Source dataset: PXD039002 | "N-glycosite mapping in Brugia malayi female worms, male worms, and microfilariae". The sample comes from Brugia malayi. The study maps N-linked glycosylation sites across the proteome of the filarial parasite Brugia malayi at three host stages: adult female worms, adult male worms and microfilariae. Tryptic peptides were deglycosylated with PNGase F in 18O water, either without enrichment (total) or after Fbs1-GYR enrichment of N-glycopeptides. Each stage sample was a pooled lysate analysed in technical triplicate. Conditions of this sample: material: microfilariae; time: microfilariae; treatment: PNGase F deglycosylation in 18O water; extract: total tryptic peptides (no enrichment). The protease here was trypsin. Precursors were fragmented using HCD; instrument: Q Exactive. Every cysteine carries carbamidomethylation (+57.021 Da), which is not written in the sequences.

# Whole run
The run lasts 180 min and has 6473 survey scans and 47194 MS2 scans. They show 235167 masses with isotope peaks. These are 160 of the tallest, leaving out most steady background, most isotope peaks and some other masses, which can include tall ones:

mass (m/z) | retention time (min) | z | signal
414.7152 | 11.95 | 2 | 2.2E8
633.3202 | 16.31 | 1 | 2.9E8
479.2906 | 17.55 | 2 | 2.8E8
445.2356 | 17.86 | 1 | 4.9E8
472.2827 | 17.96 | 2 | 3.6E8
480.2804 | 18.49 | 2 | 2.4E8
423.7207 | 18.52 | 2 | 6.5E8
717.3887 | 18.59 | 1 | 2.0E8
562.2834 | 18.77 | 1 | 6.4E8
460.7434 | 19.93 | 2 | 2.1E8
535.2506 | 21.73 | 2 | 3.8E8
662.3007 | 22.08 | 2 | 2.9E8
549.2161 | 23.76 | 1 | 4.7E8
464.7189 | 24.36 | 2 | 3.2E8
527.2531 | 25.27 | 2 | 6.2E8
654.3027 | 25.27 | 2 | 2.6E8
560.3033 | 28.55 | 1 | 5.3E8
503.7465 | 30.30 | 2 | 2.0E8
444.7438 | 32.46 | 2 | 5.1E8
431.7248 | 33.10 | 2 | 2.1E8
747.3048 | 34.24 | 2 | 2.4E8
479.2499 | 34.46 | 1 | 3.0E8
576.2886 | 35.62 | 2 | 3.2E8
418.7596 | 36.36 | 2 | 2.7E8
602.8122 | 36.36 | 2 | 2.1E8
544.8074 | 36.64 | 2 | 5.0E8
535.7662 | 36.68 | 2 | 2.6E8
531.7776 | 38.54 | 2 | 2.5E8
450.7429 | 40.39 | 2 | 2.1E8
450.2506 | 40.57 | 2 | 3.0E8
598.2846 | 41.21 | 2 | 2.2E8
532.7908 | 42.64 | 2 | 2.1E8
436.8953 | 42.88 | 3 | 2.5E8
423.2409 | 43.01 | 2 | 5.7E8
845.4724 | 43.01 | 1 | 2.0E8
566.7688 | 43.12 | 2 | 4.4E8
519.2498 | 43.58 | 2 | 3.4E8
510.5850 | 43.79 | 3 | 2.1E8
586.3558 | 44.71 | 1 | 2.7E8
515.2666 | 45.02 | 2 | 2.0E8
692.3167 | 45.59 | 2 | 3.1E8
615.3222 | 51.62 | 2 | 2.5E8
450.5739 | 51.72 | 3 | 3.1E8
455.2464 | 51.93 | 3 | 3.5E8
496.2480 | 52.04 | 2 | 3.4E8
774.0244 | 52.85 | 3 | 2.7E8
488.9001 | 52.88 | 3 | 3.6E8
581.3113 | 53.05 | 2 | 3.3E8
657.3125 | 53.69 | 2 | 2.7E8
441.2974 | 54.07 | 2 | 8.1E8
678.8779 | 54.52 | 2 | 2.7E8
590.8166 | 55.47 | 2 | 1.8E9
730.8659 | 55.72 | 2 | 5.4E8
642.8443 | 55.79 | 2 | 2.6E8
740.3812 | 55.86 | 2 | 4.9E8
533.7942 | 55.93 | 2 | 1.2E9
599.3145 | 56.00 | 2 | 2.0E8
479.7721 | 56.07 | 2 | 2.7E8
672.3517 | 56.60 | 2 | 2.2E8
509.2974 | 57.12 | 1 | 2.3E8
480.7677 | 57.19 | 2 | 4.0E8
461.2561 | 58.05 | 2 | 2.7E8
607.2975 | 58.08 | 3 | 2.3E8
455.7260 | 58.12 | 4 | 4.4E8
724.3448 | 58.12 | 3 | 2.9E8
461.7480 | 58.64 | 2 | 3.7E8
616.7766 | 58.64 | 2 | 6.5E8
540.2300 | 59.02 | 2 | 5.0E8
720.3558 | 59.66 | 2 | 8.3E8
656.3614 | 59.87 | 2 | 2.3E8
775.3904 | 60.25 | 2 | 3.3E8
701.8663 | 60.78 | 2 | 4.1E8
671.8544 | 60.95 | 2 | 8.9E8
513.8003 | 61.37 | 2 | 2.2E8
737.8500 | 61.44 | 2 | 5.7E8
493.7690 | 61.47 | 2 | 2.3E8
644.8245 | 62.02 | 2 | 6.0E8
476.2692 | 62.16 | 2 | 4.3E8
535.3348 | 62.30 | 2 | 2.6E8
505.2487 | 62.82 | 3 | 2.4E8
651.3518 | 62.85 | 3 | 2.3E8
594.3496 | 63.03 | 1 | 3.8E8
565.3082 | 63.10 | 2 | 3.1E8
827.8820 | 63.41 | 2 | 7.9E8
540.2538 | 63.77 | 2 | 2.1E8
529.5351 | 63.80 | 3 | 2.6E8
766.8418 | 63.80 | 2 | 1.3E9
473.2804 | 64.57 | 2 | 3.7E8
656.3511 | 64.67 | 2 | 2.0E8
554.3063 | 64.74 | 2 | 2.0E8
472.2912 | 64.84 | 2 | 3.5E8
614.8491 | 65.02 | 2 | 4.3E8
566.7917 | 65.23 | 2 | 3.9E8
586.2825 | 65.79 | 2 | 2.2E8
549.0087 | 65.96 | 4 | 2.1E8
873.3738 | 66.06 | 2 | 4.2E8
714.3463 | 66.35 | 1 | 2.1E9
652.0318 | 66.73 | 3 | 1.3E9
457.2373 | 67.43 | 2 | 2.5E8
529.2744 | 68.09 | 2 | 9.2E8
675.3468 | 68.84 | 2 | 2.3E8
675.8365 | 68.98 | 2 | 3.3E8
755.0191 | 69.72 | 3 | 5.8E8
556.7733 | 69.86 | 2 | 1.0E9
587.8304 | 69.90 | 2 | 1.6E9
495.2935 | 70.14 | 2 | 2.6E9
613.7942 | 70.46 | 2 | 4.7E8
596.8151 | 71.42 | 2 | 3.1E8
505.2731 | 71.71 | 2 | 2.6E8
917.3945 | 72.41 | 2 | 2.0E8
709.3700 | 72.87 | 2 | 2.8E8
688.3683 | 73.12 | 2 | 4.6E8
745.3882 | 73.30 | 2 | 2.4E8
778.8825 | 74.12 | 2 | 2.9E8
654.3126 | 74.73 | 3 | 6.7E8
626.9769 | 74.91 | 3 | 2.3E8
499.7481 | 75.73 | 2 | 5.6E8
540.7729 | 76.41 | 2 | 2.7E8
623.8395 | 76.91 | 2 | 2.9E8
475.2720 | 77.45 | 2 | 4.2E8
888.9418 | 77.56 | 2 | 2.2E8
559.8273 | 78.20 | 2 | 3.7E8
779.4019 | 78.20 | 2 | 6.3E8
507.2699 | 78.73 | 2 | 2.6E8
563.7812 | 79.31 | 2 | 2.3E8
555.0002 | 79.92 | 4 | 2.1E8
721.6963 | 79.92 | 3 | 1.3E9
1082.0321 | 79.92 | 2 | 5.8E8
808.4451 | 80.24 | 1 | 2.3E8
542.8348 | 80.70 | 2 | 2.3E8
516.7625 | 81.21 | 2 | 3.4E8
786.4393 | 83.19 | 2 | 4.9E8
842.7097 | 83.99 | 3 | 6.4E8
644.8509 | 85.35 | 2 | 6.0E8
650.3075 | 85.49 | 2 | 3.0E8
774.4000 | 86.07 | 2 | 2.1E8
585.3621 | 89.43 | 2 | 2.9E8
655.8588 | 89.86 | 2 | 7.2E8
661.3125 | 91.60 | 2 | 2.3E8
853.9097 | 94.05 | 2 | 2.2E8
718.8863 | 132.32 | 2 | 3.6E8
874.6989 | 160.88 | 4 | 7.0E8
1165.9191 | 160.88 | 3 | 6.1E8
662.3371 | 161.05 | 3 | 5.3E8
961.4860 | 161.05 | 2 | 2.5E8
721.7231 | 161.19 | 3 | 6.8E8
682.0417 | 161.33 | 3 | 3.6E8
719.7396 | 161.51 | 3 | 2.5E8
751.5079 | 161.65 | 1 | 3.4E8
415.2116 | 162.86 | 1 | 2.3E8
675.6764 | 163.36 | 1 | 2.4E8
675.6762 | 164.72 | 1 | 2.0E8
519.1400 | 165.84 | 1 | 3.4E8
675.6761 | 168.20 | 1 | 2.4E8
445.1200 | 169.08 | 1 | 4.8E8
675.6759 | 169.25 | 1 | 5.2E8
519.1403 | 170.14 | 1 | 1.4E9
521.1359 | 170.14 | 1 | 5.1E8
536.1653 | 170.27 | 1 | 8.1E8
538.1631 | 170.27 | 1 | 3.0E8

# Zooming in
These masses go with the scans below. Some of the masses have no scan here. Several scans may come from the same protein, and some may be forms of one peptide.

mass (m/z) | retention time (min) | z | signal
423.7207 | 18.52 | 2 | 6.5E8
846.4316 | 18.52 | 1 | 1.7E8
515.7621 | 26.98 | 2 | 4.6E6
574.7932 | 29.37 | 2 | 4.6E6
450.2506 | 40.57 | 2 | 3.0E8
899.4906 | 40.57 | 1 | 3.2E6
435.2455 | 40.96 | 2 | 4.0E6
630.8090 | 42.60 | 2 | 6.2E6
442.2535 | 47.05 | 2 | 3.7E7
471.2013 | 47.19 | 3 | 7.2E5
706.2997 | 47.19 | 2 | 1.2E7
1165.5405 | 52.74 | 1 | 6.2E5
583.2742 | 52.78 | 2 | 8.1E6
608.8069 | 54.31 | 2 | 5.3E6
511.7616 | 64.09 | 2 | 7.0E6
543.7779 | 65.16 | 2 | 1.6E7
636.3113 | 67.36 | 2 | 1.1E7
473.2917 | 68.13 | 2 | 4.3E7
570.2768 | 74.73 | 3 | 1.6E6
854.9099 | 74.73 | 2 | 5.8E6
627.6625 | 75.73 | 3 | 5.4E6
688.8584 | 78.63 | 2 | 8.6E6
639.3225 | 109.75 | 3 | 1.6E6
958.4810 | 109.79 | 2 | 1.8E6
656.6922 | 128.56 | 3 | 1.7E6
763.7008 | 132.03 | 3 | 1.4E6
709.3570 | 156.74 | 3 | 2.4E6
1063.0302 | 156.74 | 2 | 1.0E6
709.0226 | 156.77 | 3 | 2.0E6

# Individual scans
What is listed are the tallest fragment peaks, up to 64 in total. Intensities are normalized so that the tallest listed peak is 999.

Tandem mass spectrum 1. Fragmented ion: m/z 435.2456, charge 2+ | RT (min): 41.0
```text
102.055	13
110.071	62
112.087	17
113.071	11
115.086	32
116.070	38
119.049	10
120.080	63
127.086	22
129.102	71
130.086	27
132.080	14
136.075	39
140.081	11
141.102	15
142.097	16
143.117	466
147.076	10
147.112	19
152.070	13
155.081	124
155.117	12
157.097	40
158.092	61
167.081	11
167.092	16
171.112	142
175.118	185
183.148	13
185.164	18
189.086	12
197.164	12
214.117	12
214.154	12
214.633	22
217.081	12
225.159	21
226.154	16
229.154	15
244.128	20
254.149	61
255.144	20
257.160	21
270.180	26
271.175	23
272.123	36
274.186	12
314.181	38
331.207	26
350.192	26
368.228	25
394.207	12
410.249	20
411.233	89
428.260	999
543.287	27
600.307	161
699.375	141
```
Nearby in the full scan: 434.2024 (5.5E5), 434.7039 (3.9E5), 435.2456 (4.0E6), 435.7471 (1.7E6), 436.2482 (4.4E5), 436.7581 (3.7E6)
Marked peaks:
m/z 175.118: y_1
m/z 274.186: y_2
m/z 331.207: y_3
m/z 428.260: y_4
m/z 214.633: y_4 2+
m/z 543.287: y_5
m/z 600.307: y_6
m/z 699.375: y_7
m/z 350.192: y_7 2+
m/z 171.112: b_2
m/z 270.180: b_3
m/z 158.092: y_1-NH3
m/z 257.160: y_2-NH3
m/z 314.181: y_3-NH3
m/z 410.249: y_4-H2O
m/z 411.233: y_4-NH3
m/z 143.117: a_2
m/z 127.086: internal PG-CO
m/z 129.102: internal VG-CO
m/z 155.081: internal PG
m/z 157.097: internal VG
m/z 254.149: internal PGV
m/z 272.123: internal VGD
m/z 112.087: imm R-NH3
Call: GLVGDPGVR
Certainty: secure
Source protein: a variant or close relative of Bm10494 (Bm10494, A0A1I9GDC0)

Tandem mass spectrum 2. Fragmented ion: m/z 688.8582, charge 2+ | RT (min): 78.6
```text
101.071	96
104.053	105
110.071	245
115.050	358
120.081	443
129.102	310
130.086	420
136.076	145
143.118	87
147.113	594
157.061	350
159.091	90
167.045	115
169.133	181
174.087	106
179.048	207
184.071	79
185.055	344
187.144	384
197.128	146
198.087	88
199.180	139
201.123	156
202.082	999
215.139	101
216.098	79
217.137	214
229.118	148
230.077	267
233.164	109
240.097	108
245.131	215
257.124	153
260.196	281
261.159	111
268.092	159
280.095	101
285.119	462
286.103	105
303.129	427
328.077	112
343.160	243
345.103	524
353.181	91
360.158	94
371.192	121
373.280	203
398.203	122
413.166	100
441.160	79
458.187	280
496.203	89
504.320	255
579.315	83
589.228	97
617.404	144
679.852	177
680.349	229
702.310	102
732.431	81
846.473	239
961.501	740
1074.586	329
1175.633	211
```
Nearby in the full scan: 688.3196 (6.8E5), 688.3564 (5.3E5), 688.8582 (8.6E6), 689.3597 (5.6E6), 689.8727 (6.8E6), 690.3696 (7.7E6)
Marked peaks: -
Call: none found

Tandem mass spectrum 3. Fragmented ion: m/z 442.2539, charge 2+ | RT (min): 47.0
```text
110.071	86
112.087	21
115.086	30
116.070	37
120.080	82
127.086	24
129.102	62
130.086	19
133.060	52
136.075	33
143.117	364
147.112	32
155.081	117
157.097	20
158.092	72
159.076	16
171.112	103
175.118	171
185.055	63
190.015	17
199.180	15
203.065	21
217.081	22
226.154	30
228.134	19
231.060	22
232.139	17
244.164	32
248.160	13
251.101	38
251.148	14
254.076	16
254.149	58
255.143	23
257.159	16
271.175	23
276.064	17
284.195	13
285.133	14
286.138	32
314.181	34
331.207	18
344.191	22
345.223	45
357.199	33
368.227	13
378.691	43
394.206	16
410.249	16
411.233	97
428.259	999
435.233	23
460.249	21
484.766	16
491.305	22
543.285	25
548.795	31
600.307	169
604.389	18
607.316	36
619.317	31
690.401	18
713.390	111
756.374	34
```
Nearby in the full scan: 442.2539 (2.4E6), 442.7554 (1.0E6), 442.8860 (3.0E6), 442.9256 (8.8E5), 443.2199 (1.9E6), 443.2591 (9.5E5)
Marked peaks:
m/z 175.118: y_1
m/z 331.207: y_3
m/z 428.259: y_4
m/z 543.285: y_5
m/z 600.307: y_6
m/z 713.390: y_7
m/z 357.199: y_7 2+
m/z 171.112: b_2
m/z 284.195: b_3
m/z 158.092: y_1-NH3
m/z 257.159: y_2-NH3
m/z 314.181: y_3-NH3
m/z 410.249: y_4-H2O
m/z 411.233: y_4-NH3
m/z 143.117: a_2
m/z 127.086: internal PG-CO
m/z 129.102: internal GV-CO
m/z 155.081: internal PG
m/z 157.097: internal GV
m/z 254.149: internal PGV
m/z 286.138: internal IGD
m/z 112.087: imm R-NH3
Call: GLIGDPGVR
Certainty: secure
Source protein: Bm10494 (Bm10494, A0A1I9GDC0)

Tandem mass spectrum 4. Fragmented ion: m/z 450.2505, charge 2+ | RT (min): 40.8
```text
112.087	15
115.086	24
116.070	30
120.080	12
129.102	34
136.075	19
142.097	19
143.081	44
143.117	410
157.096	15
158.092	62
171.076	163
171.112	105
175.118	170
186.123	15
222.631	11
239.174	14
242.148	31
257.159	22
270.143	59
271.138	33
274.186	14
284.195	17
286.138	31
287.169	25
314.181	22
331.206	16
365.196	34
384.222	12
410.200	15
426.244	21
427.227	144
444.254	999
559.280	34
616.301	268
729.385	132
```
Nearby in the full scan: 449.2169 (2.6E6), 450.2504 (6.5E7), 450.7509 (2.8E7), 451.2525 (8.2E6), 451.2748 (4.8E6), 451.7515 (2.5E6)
Compared with scan 3, the neutral mass is about 15.99 Da heavier. Recurring here: scan 3's b_2, b_3, y_1 and y_3. Moved by the same mass, divided by the ion's charge: that scan's y_4 to 444.254, y_5 to 559.280, y_6 to 616.301, y_7 to 729.385, y_7 2+ to 365.196.
Marked peaks:
m/z 175.118: y_1
m/z 274.186: y_2
m/z 331.206: y_3
m/z 444.254: y_4
m/z 222.631: y_4 2+
m/z 559.280: y_5
m/z 616.301: y_6
m/z 729.385: y_7
m/z 365.196: y_7 2+
m/z 171.112: b_2
m/z 284.195: b_3
m/z 158.092: y_1-NH3
m/z 257.159: y_2-NH3
m/z 314.181: y_3-NH3
m/z 426.244: y_4-H2O
m/z 427.227: y_4-NH3
m/z 271.138: y_5-H2O 2+
m/z 143.117: a_2
m/z 129.102: internal GV-CO
m/z 143.081: internal P(ox)G-CO
m/z 157.096: internal GV
m/z 171.076: internal P(ox)G
m/z 270.143: internal P(ox)GV
m/z 286.138: internal IGD
m/z 112.087: imm R-NH3
Call: GLIGDP(ox)GVR
Certainty: probable
Source protein: Bm10494 (Bm10494, A0A1I9GDC0)

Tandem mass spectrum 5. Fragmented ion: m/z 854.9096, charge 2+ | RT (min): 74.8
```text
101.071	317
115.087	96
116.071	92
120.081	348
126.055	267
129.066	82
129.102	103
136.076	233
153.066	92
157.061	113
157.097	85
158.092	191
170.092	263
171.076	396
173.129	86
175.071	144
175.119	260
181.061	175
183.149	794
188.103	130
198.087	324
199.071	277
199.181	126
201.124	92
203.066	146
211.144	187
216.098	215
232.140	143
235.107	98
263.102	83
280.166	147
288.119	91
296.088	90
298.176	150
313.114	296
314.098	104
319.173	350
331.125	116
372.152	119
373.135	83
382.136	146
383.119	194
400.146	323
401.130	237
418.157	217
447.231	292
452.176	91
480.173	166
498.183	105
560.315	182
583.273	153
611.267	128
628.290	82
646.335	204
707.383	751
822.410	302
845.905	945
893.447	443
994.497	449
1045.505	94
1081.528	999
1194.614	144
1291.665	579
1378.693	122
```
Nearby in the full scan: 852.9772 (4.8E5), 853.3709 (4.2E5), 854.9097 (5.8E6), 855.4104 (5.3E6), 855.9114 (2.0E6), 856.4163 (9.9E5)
Marked peaks:
m/z 175.119: y_1
m/z 232.140: y_2
m/z 319.173: y_3
m/z 447.231: y_4
m/z 560.315: y_5
m/z 707.383: y_6
m/z 822.410: y_7
m/z 893.447: y_8
m/z 994.497: y_9
m/z 1081.528: y_10
m/z 1194.614: y_11
m/z 1291.665: y_12
m/z 646.335: y_12 2+
m/z 1378.693: y_13
m/z 216.098: b_2
m/z 331.125: b_3
m/z 418.157: b_4
m/z 628.290: b_6
m/z 158.092: y_1-NH3
m/z 198.087: b_2-H2O
m/z 199.071: b_2-NH3
m/z 313.114: b_3-H2O
m/z 314.098: b_3-NH3
m/z 400.146: b_4-H2O
m/z 401.130: b_4-NH3
m/z 498.183: b_5-NH3
m/z 611.267: b_6-NH3
m/z 101.071: a_1
m/z 188.103: a_2
m/z 845.905: p-H2O 2+
m/z 173.129: internal IS-CO
m/z 175.071: internal SD-CO
m/z 183.149: internal PI-CO
m/z 201.124: internal IS
m/z 203.066: internal SD
m/z 211.144: internal PI
m/z 235.107: internal DF-CO
m/z 263.102: internal DF
m/z 280.166: internal SPI-H2O
m/z 288.119: internal TAD
m/z 298.176: internal SPI
m/z 120.081: imm F
Call: QSDSPISTADFLQSGR
Certainty: secure
Source protein: Fructose-1,6-bisphosphatase isozyme 2 (bma-fbp-1, A0A0H5S425)

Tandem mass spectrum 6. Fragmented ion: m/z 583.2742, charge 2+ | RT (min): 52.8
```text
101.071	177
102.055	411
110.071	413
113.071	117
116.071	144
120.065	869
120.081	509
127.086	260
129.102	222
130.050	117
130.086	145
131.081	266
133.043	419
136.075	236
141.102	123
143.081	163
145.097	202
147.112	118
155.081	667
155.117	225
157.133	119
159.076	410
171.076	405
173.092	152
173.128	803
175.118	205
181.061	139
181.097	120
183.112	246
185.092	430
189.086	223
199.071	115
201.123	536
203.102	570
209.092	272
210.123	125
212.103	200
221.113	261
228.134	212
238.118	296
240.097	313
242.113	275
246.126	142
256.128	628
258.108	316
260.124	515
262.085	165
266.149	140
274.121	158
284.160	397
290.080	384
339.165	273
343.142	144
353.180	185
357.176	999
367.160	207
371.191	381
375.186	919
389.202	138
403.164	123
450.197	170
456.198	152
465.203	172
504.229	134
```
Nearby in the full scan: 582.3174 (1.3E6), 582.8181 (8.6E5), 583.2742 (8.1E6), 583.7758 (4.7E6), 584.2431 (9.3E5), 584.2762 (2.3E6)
Marked peaks:
m/z 120.065: y_1
m/z 221.113: y_2
m/z 375.186: y_4
m/z 504.229: y_5
m/z 201.123: b_2
m/z 389.202: b_4
m/z 102.055: y_1-H2O
m/z 203.102: y_2-H2O
m/z 260.124: y_3-H2O
m/z 357.176: y_4-H2O
m/z 183.112: b_2-H2O
m/z 284.160: b_3-H2O
m/z 371.191: b_4-H2O
m/z 173.128: a_2
m/z 238.118: internal PGT-H2O
m/z 256.128: internal PGT
m/z 403.164: internal LCE
m/z 133.043: imm C(cam)
Call: ISTSLCEPGTT
Certainty: probable
Source protein: Histone H2A (bma-htas-1, A0A0K0IWD6)

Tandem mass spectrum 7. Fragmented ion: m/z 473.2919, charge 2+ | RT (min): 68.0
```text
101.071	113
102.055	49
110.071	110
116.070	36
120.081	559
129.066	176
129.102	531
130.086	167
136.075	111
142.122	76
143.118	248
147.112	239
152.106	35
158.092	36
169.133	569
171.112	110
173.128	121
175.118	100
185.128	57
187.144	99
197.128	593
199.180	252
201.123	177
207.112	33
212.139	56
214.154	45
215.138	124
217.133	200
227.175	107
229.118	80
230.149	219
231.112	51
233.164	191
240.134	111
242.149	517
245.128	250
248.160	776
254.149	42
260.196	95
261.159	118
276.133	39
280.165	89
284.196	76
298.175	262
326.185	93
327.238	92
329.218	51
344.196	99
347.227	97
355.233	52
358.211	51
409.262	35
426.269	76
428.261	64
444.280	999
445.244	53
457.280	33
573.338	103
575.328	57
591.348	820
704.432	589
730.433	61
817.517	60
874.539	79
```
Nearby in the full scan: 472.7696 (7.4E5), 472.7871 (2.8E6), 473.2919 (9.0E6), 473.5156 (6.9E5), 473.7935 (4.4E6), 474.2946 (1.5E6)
Marked peaks:
m/z 147.112: y_1
m/z 248.160: y_2
m/z 347.227: y_3
m/z 444.280: y_4
m/z 591.348: y_5
m/z 704.432: y_6
m/z 817.517: y_7
m/z 409.262: y_7 2+
m/z 874.539: y_8
m/z 129.066: b_2
m/z 242.149: b_3
m/z 355.233: b_4
m/z 129.102: y_1-H2O
m/z 130.086: y_1-NH3
m/z 230.149: y_2-H2O
m/z 329.218: y_3-H2O
m/z 426.269: y_4-H2O
m/z 573.338: y_5-H2O
m/z 101.071: a_2
m/z 214.154: a_3
m/z 327.238: a_4
m/z 143.118: internal GL-CO
m/z 169.133: internal PV-CO
m/z 171.112: internal GL
m/z 173.128: internal VT-CO
m/z 197.128: internal PV
m/z 199.180: internal LL-CO
m/z 201.123: internal VT
m/z 217.133: internal FP-CO
m/z 227.175: internal LL
m/z 233.164: internal LF-CO
m/z 245.128: internal FP
m/z 261.159: internal LF
m/z 280.165: internal PVT-H2O
m/z 284.196: internal GLL
m/z 298.175: internal PVT
m/z 344.196: internal FPV
m/z 358.211: internal LFP
m/z 445.244: internal FPVT
m/z 457.280: internal LFPV
m/z 120.081: imm F
Call: AGLLFPVTK
Certainty: secure
Source protein: Histone H2A (bma-htas-1, A0A0K0IWD6)

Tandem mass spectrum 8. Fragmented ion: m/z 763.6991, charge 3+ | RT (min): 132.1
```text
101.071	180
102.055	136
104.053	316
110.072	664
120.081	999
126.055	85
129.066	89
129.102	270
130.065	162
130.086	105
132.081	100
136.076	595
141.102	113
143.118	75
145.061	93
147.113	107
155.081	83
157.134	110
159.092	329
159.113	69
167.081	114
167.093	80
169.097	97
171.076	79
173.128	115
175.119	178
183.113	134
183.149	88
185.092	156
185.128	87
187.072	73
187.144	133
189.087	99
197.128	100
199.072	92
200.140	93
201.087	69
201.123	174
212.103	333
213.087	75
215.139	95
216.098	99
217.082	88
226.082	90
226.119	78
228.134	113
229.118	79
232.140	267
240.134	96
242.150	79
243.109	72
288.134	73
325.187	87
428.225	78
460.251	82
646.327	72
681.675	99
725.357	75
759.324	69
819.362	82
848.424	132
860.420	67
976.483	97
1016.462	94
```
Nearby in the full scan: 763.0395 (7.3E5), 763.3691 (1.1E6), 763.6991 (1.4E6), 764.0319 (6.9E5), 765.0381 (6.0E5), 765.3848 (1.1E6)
Marked peaks: -
Call: not identified

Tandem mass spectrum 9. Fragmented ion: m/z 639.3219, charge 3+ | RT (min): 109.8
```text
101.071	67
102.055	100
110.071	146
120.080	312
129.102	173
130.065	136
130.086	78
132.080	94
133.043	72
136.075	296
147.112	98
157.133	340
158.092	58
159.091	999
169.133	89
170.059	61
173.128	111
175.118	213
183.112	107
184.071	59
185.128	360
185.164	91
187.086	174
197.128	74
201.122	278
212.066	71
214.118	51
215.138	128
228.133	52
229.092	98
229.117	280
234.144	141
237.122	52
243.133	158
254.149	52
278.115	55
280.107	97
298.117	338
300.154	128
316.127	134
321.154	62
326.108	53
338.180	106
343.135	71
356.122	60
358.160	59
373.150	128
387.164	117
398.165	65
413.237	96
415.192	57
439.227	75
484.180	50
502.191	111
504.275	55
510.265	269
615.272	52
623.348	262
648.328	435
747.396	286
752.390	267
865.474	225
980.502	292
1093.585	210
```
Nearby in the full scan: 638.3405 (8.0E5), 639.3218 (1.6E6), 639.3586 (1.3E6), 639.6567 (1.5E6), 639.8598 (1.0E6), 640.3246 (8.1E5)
Marked peaks:
m/z 147.112: y_1
m/z 234.144: y_2
m/z 504.275: y_5
m/z 648.328: y_7
m/z 747.396: y_8
m/z 316.127: b_2
m/z 387.164: b_3
m/z 502.191: b_4
m/z 615.272: b_5
m/z 129.102: y_1-H2O
m/z 130.086: y_1-NH3
m/z 298.117: b_2-H2O
m/z 484.180: b_4-H2O
m/z 102.055: a_1
m/z 300.154: internal ADL
m/z 343.135: internal NNN
m/z 373.150: internal WAD
m/z 159.091: imm W
Call: (ac)-SWADLVNNNLVGSGNVSK
Certainty: secure
Source protein: Profilin (A0A5S6PF87)
Another precursor seems to contribute: LALDLEIATYR (2+, m/z 639.36): y_1 175.118, b_2 185.128, y_2 338.180, b_4 413.237, y_3 439.227, y_4 510.265, y_5 623.348, y_6 752.390, y_7 865.474, y_8 980.502, y_9 1093.585

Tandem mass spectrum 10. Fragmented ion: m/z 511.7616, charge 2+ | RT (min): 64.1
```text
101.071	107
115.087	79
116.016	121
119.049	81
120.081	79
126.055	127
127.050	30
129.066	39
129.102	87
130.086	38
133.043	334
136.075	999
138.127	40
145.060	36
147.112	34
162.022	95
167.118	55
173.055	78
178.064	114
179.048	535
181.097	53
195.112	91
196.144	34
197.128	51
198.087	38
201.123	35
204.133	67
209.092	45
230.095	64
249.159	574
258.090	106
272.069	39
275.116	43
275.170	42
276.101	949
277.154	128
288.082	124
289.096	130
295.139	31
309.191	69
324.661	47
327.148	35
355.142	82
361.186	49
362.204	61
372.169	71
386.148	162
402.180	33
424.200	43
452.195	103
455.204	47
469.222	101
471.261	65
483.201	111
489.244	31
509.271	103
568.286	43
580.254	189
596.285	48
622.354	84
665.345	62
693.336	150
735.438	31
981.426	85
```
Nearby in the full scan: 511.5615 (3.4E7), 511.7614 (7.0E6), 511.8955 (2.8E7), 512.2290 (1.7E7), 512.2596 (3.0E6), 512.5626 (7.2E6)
Marked peaks:
m/z 147.112: y_1
m/z 204.133: y_2
m/z 275.170: y_3
m/z 362.204: y_4
m/z 509.271: y_5
m/z 622.354: y_6
m/z 735.438: y_7
m/z 173.055: b_2
m/z 288.082: b_3
m/z 129.102: y_1-H2O
m/z 130.086: y_1-NH3
m/z 145.060: a_2
m/z 120.081: imm F
Call: DGDLLFSAGK
Certainty: probable
Source protein: Eukaryotic translation initiation factor 3 subunit I (Bm1_48300, A8QBF3)

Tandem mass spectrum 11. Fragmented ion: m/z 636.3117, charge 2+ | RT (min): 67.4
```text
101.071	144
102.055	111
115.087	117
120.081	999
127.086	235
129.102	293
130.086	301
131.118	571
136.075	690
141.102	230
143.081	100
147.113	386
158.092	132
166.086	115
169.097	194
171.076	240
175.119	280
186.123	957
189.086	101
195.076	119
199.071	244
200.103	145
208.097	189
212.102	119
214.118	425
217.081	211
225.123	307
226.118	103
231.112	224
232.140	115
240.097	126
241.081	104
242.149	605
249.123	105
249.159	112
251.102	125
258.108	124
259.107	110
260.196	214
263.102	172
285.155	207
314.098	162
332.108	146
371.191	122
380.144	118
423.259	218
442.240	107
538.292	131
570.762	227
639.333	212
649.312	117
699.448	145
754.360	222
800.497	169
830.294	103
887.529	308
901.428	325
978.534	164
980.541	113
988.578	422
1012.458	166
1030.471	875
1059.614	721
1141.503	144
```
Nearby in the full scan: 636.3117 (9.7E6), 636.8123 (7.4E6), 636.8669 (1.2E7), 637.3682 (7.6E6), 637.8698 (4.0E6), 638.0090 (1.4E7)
Marked peaks:
m/z 147.113: y_1
m/z 260.196: y_2
m/z 423.259: y_3
m/z 639.333: y_5
m/z 754.360: y_6
m/z 901.428: y_7
m/z 1030.471: y_8
m/z 242.149: b_2
m/z 371.191: b_3
m/z 129.102: y_1-H2O
m/z 130.086: y_1-NH3
m/z 1012.458: y_8-H2O
m/z 1141.503: y_9-NH3
m/z 570.762: y_9-H2O 2+
m/z 225.123: b_2-NH3
m/z 314.098: internal DTD-H2O
m/z 332.108: internal DTD
m/z 380.144: internal TDY
m/z 101.071: imm Q
m/z 102.055: imm E
m/z 120.081: imm F
m/z 136.075: imm Y
Call: IQEFDTDYLK
Certainty: secure
Source protein: Eukaryotic translation initiation factor 3 subunit I (Bm1_48300, A8QBF3)
Another precursor seems to contribute: NVATSTAQLVLR (2+, m/z 636.87): y_1 175.119, b_2 214.118, b_3 285.155, y_6 699.448, y_7 800.497, y_8 887.529, y_9 988.578, y_10 1059.614

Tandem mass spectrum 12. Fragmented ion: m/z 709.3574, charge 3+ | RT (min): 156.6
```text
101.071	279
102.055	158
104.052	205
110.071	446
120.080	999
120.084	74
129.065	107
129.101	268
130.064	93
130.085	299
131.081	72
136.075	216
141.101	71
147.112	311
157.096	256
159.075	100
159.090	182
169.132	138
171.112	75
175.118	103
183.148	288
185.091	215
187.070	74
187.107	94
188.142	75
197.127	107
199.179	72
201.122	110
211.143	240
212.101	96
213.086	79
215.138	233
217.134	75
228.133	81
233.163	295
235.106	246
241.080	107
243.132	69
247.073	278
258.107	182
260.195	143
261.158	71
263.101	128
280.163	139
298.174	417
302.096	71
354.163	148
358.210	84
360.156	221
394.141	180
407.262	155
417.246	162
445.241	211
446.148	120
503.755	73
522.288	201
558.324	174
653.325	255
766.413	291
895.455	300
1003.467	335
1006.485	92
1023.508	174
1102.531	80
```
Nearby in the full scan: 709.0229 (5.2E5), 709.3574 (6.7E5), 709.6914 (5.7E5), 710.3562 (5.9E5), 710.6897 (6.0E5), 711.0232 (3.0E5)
Marked peaks:
m/z 147.112: y_1
m/z 260.195: y_2
m/z 407.262: y_3
m/z 522.288: y_4
m/z 653.325: y_5
m/z 766.413: y_6
m/z 895.455: y_7
m/z 1023.508: y_8
m/z 185.091: b_2
m/z 298.174: b_3
m/z 445.241: b_4
m/z 558.324: b_5
m/z 1003.467: b_10
m/z 1102.531: b_11
m/z 129.101: y_1-H2O
m/z 130.085: y_1-NH3
m/z 1006.485: y_8-NH3
m/z 280.163: b_3-H2O
m/z 157.096: a_2
m/z 417.246: a_4
m/z 131.081: internal SA-CO
m/z 159.075: internal SA
m/z 171.112: internal LG
m/z 183.148: internal PL-CO
m/z 187.070: internal AD
m/z 211.143: internal PL
m/z 215.138: internal EL-CO
m/z 228.133: internal VQ
m/z 233.163: internal LF-CO
m/z 235.106: internal DF-CO
m/z 243.132: internal EL
m/z 247.073: internal MD
m/z 258.107: internal QE
m/z 261.158: internal LF
m/z 263.101: internal DF
m/z 302.096: internal ADD
m/z 358.210: internal PLF
m/z 360.156: internal LMD
m/z 394.141: internal MDF
m/z 101.071: imm Q
m/z 102.055: imm E
m/z 104.052: imm M
m/z 120.080: imm F
Call: SPLFLGSADDVQELMDFIK picked at isotope +1
Certainty: secure
Source protein: Fructose-1,6-bisphosphatase isozyme 2 (bma-fbp-1, A0A0H5S425)

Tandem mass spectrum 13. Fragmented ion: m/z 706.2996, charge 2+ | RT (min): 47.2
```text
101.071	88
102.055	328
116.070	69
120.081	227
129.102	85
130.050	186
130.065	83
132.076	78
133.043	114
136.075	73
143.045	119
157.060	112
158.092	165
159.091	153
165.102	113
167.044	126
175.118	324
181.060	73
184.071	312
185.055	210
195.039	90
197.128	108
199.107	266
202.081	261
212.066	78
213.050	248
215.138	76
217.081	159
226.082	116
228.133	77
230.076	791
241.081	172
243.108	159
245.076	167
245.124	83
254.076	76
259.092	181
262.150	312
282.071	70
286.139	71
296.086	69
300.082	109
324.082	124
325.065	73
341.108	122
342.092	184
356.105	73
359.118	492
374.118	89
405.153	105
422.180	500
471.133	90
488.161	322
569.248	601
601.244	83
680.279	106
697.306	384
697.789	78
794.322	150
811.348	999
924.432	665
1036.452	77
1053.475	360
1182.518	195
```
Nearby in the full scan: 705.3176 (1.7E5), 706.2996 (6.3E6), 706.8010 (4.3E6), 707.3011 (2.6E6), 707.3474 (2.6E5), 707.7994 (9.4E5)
Marked peaks:
m/z 175.118: y_1
m/z 262.150: y_2
m/z 422.180: y_3
m/z 569.248: y_4
m/z 697.306: y_5
m/z 811.348: y_6
m/z 924.432: y_7
m/z 1053.475: y_8
m/z 1182.518: y_9
m/z 230.076: b_2
m/z 359.118: b_3
m/z 488.161: b_4
m/z 601.244: b_5
m/z 158.092: y_1-NH3
m/z 245.124: y_2-NH3
m/z 405.153: y_3-NH3
m/z 680.279: y_5-NH3
m/z 794.322: y_6-NH3
m/z 1036.452: y_8-NH3
m/z 212.066: b_2-H2O
m/z 213.050: b_2-NH3
m/z 341.108: b_3-H2O
m/z 342.092: b_3-NH3
m/z 471.133: b_4-NH3
m/z 202.081: a_2
m/z 697.789: p-NH3 2+
m/z 217.081: internal DE-CO
m/z 228.133: internal LN
m/z 241.081: internal EE-H2O
m/z 243.108: internal NQ
m/z 245.076: internal DE
m/z 259.092: internal EE
m/z 356.105: internal DEE-H2O
m/z 374.118: internal DEE
m/z 101.071: imm Q
m/z 102.055: imm E
m/z 120.081: imm F
m/z 133.043: imm C(cam)
Call: NDEELNQFCSR
Certainty: secure
Source protein: Histone H2A (bma-htas-1, A0A0K0IWD6)

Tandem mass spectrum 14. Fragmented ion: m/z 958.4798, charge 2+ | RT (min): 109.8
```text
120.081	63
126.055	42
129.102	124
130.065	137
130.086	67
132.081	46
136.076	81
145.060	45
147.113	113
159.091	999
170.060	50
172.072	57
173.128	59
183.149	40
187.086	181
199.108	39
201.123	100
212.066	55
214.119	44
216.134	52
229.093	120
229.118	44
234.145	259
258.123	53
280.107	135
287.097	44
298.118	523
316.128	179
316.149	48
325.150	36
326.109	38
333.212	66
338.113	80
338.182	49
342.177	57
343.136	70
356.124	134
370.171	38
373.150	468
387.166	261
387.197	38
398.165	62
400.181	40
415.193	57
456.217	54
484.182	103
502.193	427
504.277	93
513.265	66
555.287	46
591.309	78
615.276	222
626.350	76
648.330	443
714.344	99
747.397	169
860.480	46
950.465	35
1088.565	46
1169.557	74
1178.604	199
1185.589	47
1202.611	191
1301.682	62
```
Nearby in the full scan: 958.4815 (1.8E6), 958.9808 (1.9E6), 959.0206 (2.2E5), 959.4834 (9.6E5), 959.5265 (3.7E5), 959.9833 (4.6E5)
Same neutral mass as scan 9, in a different charge state and at about the same time. The peaks in common include that scan's b_3, b_4, b_5, y_1, y_2, y_5, y_7 and y_8.
Marked peaks:
m/z 147.113: y_1
m/z 234.145: y_2
m/z 333.212: y_3
m/z 504.277: y_5
m/z 591.309: y_6
m/z 648.330: y_7
m/z 747.397: y_8
m/z 860.480: y_9
m/z 1088.565: y_11
m/z 1202.611: y_12
m/z 1301.682: y_13
m/z 316.128: b_2
m/z 387.166: b_3
m/z 502.193: b_4
m/z 615.276: b_5
m/z 714.344: b_6
m/z 1169.557: b_10
m/z 129.102: y_1-H2O
m/z 130.086: y_1-NH3
m/z 216.134: y_2-H2O
m/z 1185.589: y_12-NH3
m/z 298.118: b_2-H2O
m/z 484.182: b_4-H2O
m/z 145.060: internal GS
m/z 172.072: internal GN
m/z 201.123: internal DL-CO
m/z 214.119: internal VN
m/z 229.093: internal NN
m/z 229.118: internal DL
m/z 258.123: internal WA
m/z 342.177: internal NNL
m/z 343.136: internal NNN
m/z 373.150: internal WAD
m/z 456.217: internal NNNL
m/z 159.091: imm W
Call: (ac)-SWADLVNNNLVGSGNVSK
Certainty: secure
Source protein: Profilin (A0A5S6PF87)

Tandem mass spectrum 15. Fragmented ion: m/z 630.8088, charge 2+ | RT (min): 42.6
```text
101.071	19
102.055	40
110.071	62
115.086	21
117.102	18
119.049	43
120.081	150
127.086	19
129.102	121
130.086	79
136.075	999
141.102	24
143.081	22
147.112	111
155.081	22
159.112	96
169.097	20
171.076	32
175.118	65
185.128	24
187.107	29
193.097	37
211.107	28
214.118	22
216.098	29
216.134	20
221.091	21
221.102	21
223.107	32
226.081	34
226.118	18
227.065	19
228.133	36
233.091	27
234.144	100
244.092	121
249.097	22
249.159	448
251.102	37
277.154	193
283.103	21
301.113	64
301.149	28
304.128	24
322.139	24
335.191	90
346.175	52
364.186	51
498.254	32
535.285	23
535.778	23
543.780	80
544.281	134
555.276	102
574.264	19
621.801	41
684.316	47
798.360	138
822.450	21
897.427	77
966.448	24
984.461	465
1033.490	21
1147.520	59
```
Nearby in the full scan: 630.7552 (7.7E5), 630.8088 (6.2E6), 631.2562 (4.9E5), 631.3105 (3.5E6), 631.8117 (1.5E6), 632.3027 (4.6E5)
Marked peaks:
m/z 147.112: y_1
m/z 234.144: y_2
m/z 335.191: y_3
m/z 498.254: y_4
m/z 555.276: y_5
m/z 684.316: y_6
m/z 798.360: y_7
m/z 897.427: y_8
m/z 984.461: y_9
m/z 1147.520: y_10
m/z 574.264: y_10 2+
m/z 277.154: b_2
m/z 364.186: b_3
m/z 129.102: y_1-H2O
m/z 130.086: y_1-NH3
m/z 216.134: y_2-H2O
m/z 966.448: y_9-H2O
m/z 346.175: b_3-H2O
m/z 249.159: a_2
m/z 621.801: p-H2O 2+
m/z 159.112: internal SV-CO
m/z 169.097: internal SV-H2O
m/z 187.107: internal SV
m/z 193.097: internal GY-CO
m/z 214.118: internal VN
m/z 216.098: internal NE-CO
m/z 221.091: internal GY
m/z 223.107: internal YS-CO
m/z 226.081: internal NE-H2O
m/z 233.091: internal YS-H2O
m/z 244.092: internal NE
m/z 251.102: internal YS
m/z 283.103: internal NEG-H2O
m/z 301.113: internal NEG
m/z 301.149: internal SVN
m/z 304.128: internal GYT-H2O
m/z 322.139: internal GYT
m/z 102.055: imm E
m/z 136.075: imm Y
Call: IYSVNEGYTSK
Certainty: secure
Source protein: Fructose-1,6-bisphosphatase isozyme 2 (bma-fbp-1, A0A0H5S425)

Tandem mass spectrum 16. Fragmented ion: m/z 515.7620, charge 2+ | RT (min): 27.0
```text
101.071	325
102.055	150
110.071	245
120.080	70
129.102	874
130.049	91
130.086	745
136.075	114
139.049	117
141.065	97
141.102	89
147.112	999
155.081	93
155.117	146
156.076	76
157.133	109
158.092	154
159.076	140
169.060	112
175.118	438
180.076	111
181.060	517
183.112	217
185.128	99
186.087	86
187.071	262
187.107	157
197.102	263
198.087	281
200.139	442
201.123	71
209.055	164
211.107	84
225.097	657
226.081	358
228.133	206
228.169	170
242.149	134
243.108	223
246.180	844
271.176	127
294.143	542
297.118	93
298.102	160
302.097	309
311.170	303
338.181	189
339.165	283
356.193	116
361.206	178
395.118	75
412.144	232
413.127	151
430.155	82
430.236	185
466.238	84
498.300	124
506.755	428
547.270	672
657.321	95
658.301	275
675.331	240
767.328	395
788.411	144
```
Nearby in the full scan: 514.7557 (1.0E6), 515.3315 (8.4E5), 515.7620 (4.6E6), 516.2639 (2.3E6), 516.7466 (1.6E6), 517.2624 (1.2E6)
Marked peaks:
m/z 147.112: y_1
m/z 246.180: y_2
m/z 361.206: y_3
m/z 547.270: y_5
m/z 675.331: y_6
m/z 788.411: y_7
m/z 243.108: b_2
m/z 356.193: b_3
m/z 129.102: y_1-H2O
m/z 130.086: y_1-NH3
m/z 228.169: y_2-H2O
m/z 657.321: y_6-H2O
m/z 658.301: y_6-NH3
m/z 225.097: b_2-H2O
m/z 226.081: b_2-NH3
m/z 338.181: b_3-H2O
m/z 339.165: b_3-NH3
m/z 466.238: b_4-H2O
m/z 767.328: b_7-H2O
m/z 101.071: a_1
m/z 506.755: p-H2O 2+
m/z 158.092: internal QG-CO
m/z 159.076: internal GE-CO
m/z 169.060: internal GE-H2O
m/z 186.087: internal QG
m/z 187.071: internal GE
m/z 200.139: internal NI-CO
m/z 228.133: internal NI
m/z 242.149: internal IQ
m/z 302.097: internal GED
m/z 430.155: internal QGED
m/z 102.055: imm E
Call: QNIQGEDVK
Certainty: secure
Source protein: Fructose-1,6-bisphosphatase isozyme 2 (bma-fbp-1, A0A0H5S425)

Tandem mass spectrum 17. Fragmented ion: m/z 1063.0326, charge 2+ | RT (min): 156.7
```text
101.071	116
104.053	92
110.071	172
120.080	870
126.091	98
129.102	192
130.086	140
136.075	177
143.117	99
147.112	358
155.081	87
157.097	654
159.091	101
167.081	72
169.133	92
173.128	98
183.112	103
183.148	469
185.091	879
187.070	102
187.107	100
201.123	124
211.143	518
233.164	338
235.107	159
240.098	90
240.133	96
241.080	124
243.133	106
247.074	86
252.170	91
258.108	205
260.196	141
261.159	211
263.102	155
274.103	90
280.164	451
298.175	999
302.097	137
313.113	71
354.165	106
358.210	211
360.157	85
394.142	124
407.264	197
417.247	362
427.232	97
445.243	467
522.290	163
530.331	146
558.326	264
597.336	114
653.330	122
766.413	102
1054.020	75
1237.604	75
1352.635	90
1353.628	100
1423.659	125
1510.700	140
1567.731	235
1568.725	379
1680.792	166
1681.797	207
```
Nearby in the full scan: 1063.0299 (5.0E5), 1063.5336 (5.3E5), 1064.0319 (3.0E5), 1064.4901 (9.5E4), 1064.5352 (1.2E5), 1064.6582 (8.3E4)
Marked peaks:
m/z 147.112: y_1
m/z 260.196: y_2
m/z 407.264: y_3
m/z 522.290: y_4
m/z 653.330: y_5
m/z 766.413: y_6
m/z 1237.604: y_10
m/z 1352.635: y_11
m/z 1423.659: y_12
m/z 1510.700: y_13
m/z 1567.731: y_14
m/z 185.091: b_2
m/z 298.175: b_3
m/z 445.243: b_4
m/z 558.326: b_5
m/z 129.102: y_1-H2O
m/z 130.086: y_1-NH3
m/z 167.081: b_2-H2O
m/z 280.164: b_3-H2O
m/z 427.232: b_4-H2O
m/z 597.336: b_6-H2O
m/z 157.097: a_2
m/z 417.247: a_4
m/z 530.331: a_5
m/z 1054.020: p-H2O 2+
m/z 183.148: internal PL-CO
m/z 187.070: internal AD
m/z 211.143: internal PL
m/z 233.164: internal LF-CO
m/z 235.107: internal DF-CO
m/z 240.098: internal QE-H2O
m/z 243.133: internal EL
m/z 247.074: internal MD
m/z 258.108: internal QE
m/z 261.159: internal LF
m/z 263.102: internal DF
m/z 274.103: internal SAD
m/z 302.097: internal ADD
m/z 358.210: internal PLF
m/z 360.157: internal LMD
m/z 394.142: internal MDF
m/z 101.071: imm Q
m/z 104.053: imm M
m/z 120.080: imm F
m/z 1353.628: y_11 isotope
m/z 1568.725: y_14 isotope
Call: SPLFLGSADDVQELMDFIK
Certainty: secure
Source protein: Fructose-1,6-bisphosphatase isozyme 2 (bma-fbp-1, A0A0H5S425)

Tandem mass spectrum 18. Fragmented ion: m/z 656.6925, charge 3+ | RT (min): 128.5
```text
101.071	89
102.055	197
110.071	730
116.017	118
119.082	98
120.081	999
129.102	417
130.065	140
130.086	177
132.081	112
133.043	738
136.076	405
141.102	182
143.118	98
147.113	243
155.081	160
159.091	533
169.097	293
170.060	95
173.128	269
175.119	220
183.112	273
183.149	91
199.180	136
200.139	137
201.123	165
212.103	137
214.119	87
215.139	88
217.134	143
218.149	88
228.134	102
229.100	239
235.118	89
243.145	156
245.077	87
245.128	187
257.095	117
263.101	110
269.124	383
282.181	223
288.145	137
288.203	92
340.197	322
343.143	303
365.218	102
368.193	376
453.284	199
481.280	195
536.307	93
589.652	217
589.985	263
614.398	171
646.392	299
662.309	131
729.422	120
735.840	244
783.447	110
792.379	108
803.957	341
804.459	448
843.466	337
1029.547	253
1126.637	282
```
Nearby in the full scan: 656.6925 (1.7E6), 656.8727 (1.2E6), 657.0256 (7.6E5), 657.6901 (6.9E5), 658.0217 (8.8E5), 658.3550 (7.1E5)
Marked peaks:
m/z 147.113: y_1
m/z 218.149: y_2
m/z 365.218: y_3
m/z 183.112: y_3 2+
m/z 646.392: y_6
m/z 783.447: y_7
m/z 1126.637: y_10
m/z 803.957: y_16 2+
m/z 536.307: y_16 3+
m/z 589.652: y_17 3+
m/z 201.123: b_2
m/z 129.102: y_1-H2O
m/z 130.086: y_1-NH3
m/z 200.139: y_2-H2O
m/z 343.143: b_3-H2O
m/z 173.128: a_2
m/z 212.103: internal PGG
m/z 214.119: internal GGV
m/z 269.124: internal PGGG
m/z 282.181: internal PAL
m/z 368.193: internal PGGGV
m/z 481.280: internal PGGGVL
m/z 110.071: imm H
m/z 120.081: imm F
m/z 133.043: imm C(cam)
m/z 589.985: y_17 3+ isotope
m/z 804.459: y_16 2+ isotope
Call: VTCPGGGVLPFVHPALFAK picked at isotope +1
Certainty: probable
Source protein: Histone H2A (bma-htas-1, A0A0K0IWD6)

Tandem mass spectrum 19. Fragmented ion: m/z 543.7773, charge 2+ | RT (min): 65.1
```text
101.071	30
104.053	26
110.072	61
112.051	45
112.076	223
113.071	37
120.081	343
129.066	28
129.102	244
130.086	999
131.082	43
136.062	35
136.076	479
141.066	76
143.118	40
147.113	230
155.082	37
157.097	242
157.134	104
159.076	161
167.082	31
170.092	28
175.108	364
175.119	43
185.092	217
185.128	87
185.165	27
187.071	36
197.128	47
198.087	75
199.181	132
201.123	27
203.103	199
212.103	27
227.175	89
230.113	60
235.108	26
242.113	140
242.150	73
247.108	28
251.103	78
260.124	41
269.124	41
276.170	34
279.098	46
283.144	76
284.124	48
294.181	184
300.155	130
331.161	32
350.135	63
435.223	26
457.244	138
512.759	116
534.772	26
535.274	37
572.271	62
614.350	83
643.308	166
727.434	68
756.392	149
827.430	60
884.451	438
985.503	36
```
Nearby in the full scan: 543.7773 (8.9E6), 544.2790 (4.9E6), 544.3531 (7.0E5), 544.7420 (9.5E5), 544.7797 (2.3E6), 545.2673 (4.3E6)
Marked peaks:
m/z 147.113: y_1
m/z 294.181: y_2
m/z 457.244: y_3
m/z 572.271: y_4
m/z 643.308: y_5
m/z 756.392: y_6
m/z 827.430: y_7
m/z 884.451: y_8
m/z 985.503: y_9
m/z 203.103: b_2
m/z 260.124: b_3
m/z 331.161: b_4
m/z 129.102: y_1-H2O
m/z 130.086: y_1-NH3
m/z 276.170: y_2-H2O
m/z 185.092: b_2-H2O
m/z 242.113: b_3-H2O
m/z 175.108: a_2
m/z 534.772: p-H2O 2+
m/z 101.071: internal GA-CO
m/z 129.066: internal GA
m/z 131.082: internal TG-CO
m/z 141.066: internal TG-H2O
m/z 157.134: internal AL-CO
m/z 159.076: internal TG
m/z 185.128: internal AL
m/z 187.071: internal AD
m/z 212.103: internal TGA-H2O
m/z 230.113: internal TGA
m/z 242.150: internal GAL
m/z 251.103: internal DY-CO
m/z 279.098: internal DY
m/z 300.155: internal LAD
m/z 350.135: internal ADY
m/z 120.081: imm F
m/z 136.076: imm Y
Call: TTGALADYFK
Certainty: secure
Source protein: Profilin (A0A5S6PF87)

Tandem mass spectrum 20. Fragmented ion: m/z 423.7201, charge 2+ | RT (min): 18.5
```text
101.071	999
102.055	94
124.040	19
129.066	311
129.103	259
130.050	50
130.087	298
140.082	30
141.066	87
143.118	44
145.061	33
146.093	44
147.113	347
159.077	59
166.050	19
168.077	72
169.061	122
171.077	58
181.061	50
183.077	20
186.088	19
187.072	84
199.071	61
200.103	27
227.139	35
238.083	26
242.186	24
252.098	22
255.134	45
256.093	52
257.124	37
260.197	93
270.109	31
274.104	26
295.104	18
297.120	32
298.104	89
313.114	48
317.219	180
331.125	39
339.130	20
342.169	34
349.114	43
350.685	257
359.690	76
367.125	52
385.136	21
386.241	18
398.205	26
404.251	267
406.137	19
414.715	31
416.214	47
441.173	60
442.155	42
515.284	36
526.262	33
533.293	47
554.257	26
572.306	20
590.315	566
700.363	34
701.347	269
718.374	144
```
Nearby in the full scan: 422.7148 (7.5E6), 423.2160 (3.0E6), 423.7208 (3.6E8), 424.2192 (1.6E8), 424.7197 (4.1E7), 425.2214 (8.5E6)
Marked peaks:
m/z 147.113: y_1
m/z 260.197: y_2
m/z 317.219: y_3
m/z 404.251: y_4
m/z 533.293: y_5
m/z 590.315: y_6
m/z 718.374: y_7
m/z 359.690: y_7 2+
m/z 129.066: b_2
m/z 257.124: b_3
m/z 129.103: y_1-H2O
m/z 130.087: y_1-NH3
m/z 242.186: y_2-H2O
m/z 386.241: y_4-H2O
m/z 515.284: y_5-H2O
m/z 572.306: y_6-H2O
m/z 700.363: y_7-H2O
m/z 701.347: y_7-NH3
m/z 350.685: y_7-H2O 2+
m/z 297.120: b_4-NH3
m/z 101.071: a_2
m/z 414.715: p-H2O 2+
m/z 145.061: internal SG
m/z 159.077: internal GE-CO
m/z 169.061: internal GE-H2O
m/z 186.088: internal QG
m/z 187.072: internal GE
m/z 200.103: internal AQ
m/z 256.093: internal GES-H2O
m/z 274.104: internal GES
m/z 331.125: internal GESG
m/z 102.055: imm E
Call: GAQGESGLK
Certainty: secure
Source protein: Bm10494 (Bm10494, A0A1I9GDC0)

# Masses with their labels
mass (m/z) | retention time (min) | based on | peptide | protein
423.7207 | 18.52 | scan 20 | GAQGESGLK | Bm10494 (A0A1I9GDC0)
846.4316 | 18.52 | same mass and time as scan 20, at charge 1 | GAQGESGLK | Bm10494 (A0A1I9GDC0)
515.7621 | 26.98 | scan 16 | QNIQGEDVK | bma-fbp-1
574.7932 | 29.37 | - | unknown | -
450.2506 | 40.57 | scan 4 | GLIGDP(ox)GVR | Bm10494 (A0A1I9GDC0)
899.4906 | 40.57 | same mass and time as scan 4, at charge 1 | GLIGDP(ox)GVR | Bm10494 (A0A1I9GDC0)
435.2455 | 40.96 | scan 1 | GLVGDPGVR | a variant or close relative of Bm10494 (A0A1I9GDC0)
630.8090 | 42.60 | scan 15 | IYSVNEGYTSK | bma-fbp-1
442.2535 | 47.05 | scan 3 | GLIGDPGVR | Bm10494 (A0A1I9GDC0)
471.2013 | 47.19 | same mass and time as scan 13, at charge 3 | NDEELNQFCSR | bma-htas-1
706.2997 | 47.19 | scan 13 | NDEELNQFCSR | bma-htas-1
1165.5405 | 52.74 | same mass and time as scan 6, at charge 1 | ISTSLCEPGTT | bma-htas-1
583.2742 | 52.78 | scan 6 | ISTSLCEPGTT | bma-htas-1
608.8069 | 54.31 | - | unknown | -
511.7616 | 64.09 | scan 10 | DGDLLFSAGK | Bm1_48300
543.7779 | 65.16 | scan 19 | TTGALADYFK | Profilin (A0A5S6PF87)
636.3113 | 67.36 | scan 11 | IQEFDTDYLK | Bm1_48300
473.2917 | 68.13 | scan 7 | AGLLFPVTK | bma-htas-1
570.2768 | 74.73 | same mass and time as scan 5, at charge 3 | QSDSPISTADFLQSGR | bma-fbp-1
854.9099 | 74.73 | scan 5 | QSDSPISTADFLQSGR | bma-fbp-1
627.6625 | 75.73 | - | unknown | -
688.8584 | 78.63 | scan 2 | unknown | -
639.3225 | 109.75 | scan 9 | (ac)-SWADLVNNNLVGSGNVSK | Profilin (A0A5S6PF87)
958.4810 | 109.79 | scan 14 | (ac)-SWADLVNNNLVGSGNVSK | Profilin (A0A5S6PF87)
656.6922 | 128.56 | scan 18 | VTCPGGGVLPFVHPALFAK picked at isotope +1 | bma-htas-1
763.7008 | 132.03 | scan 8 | unknown | -
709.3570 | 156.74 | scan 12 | SPLFLGSADDVQELMDFIK picked at isotope +1 | bma-fbp-1
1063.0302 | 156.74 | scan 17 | SPLFLGSADDVQELMDFIK | bma-fbp-1
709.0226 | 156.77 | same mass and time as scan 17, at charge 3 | SPLFLGSADDVQELMDFIK | bma-fbp-1

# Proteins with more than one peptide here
- Scans 1, 3, 4 and 20: 3 peptides of Bm10494 (Bm10494, A0A1I9GDC0) or of its close relatives.
- Scans 5, 12, 15, 16 and 17: 4 peptides of Fructose-1,6-bisphosphatase isozyme 2 (bma-fbp-1, A0A0H5S425). These scans cover residues 83-91, 162-177, 228-238 and 333-351 of its 355 residues.
- Scans 6, 7, 13 and 18: 4 peptides of Histone H2A (bma-htas-1, A0A0K0IWD6). These scans cover residues 98-106, 166-195 and 208-218 of its 218 residues.
- Scans 9, 14 and 19: 2 peptides of Profilin (A0A5S6PF87). These scans cover residues 2-19 and 113-122 of its 174 residues.
- Scans 10 and 11: 2 peptides of Eukaryotic translation initiation factor 3 subunit I (Bm1_48300, A8QBF3). These scans cover residues 21-30 and 313-322 of its 327 residues.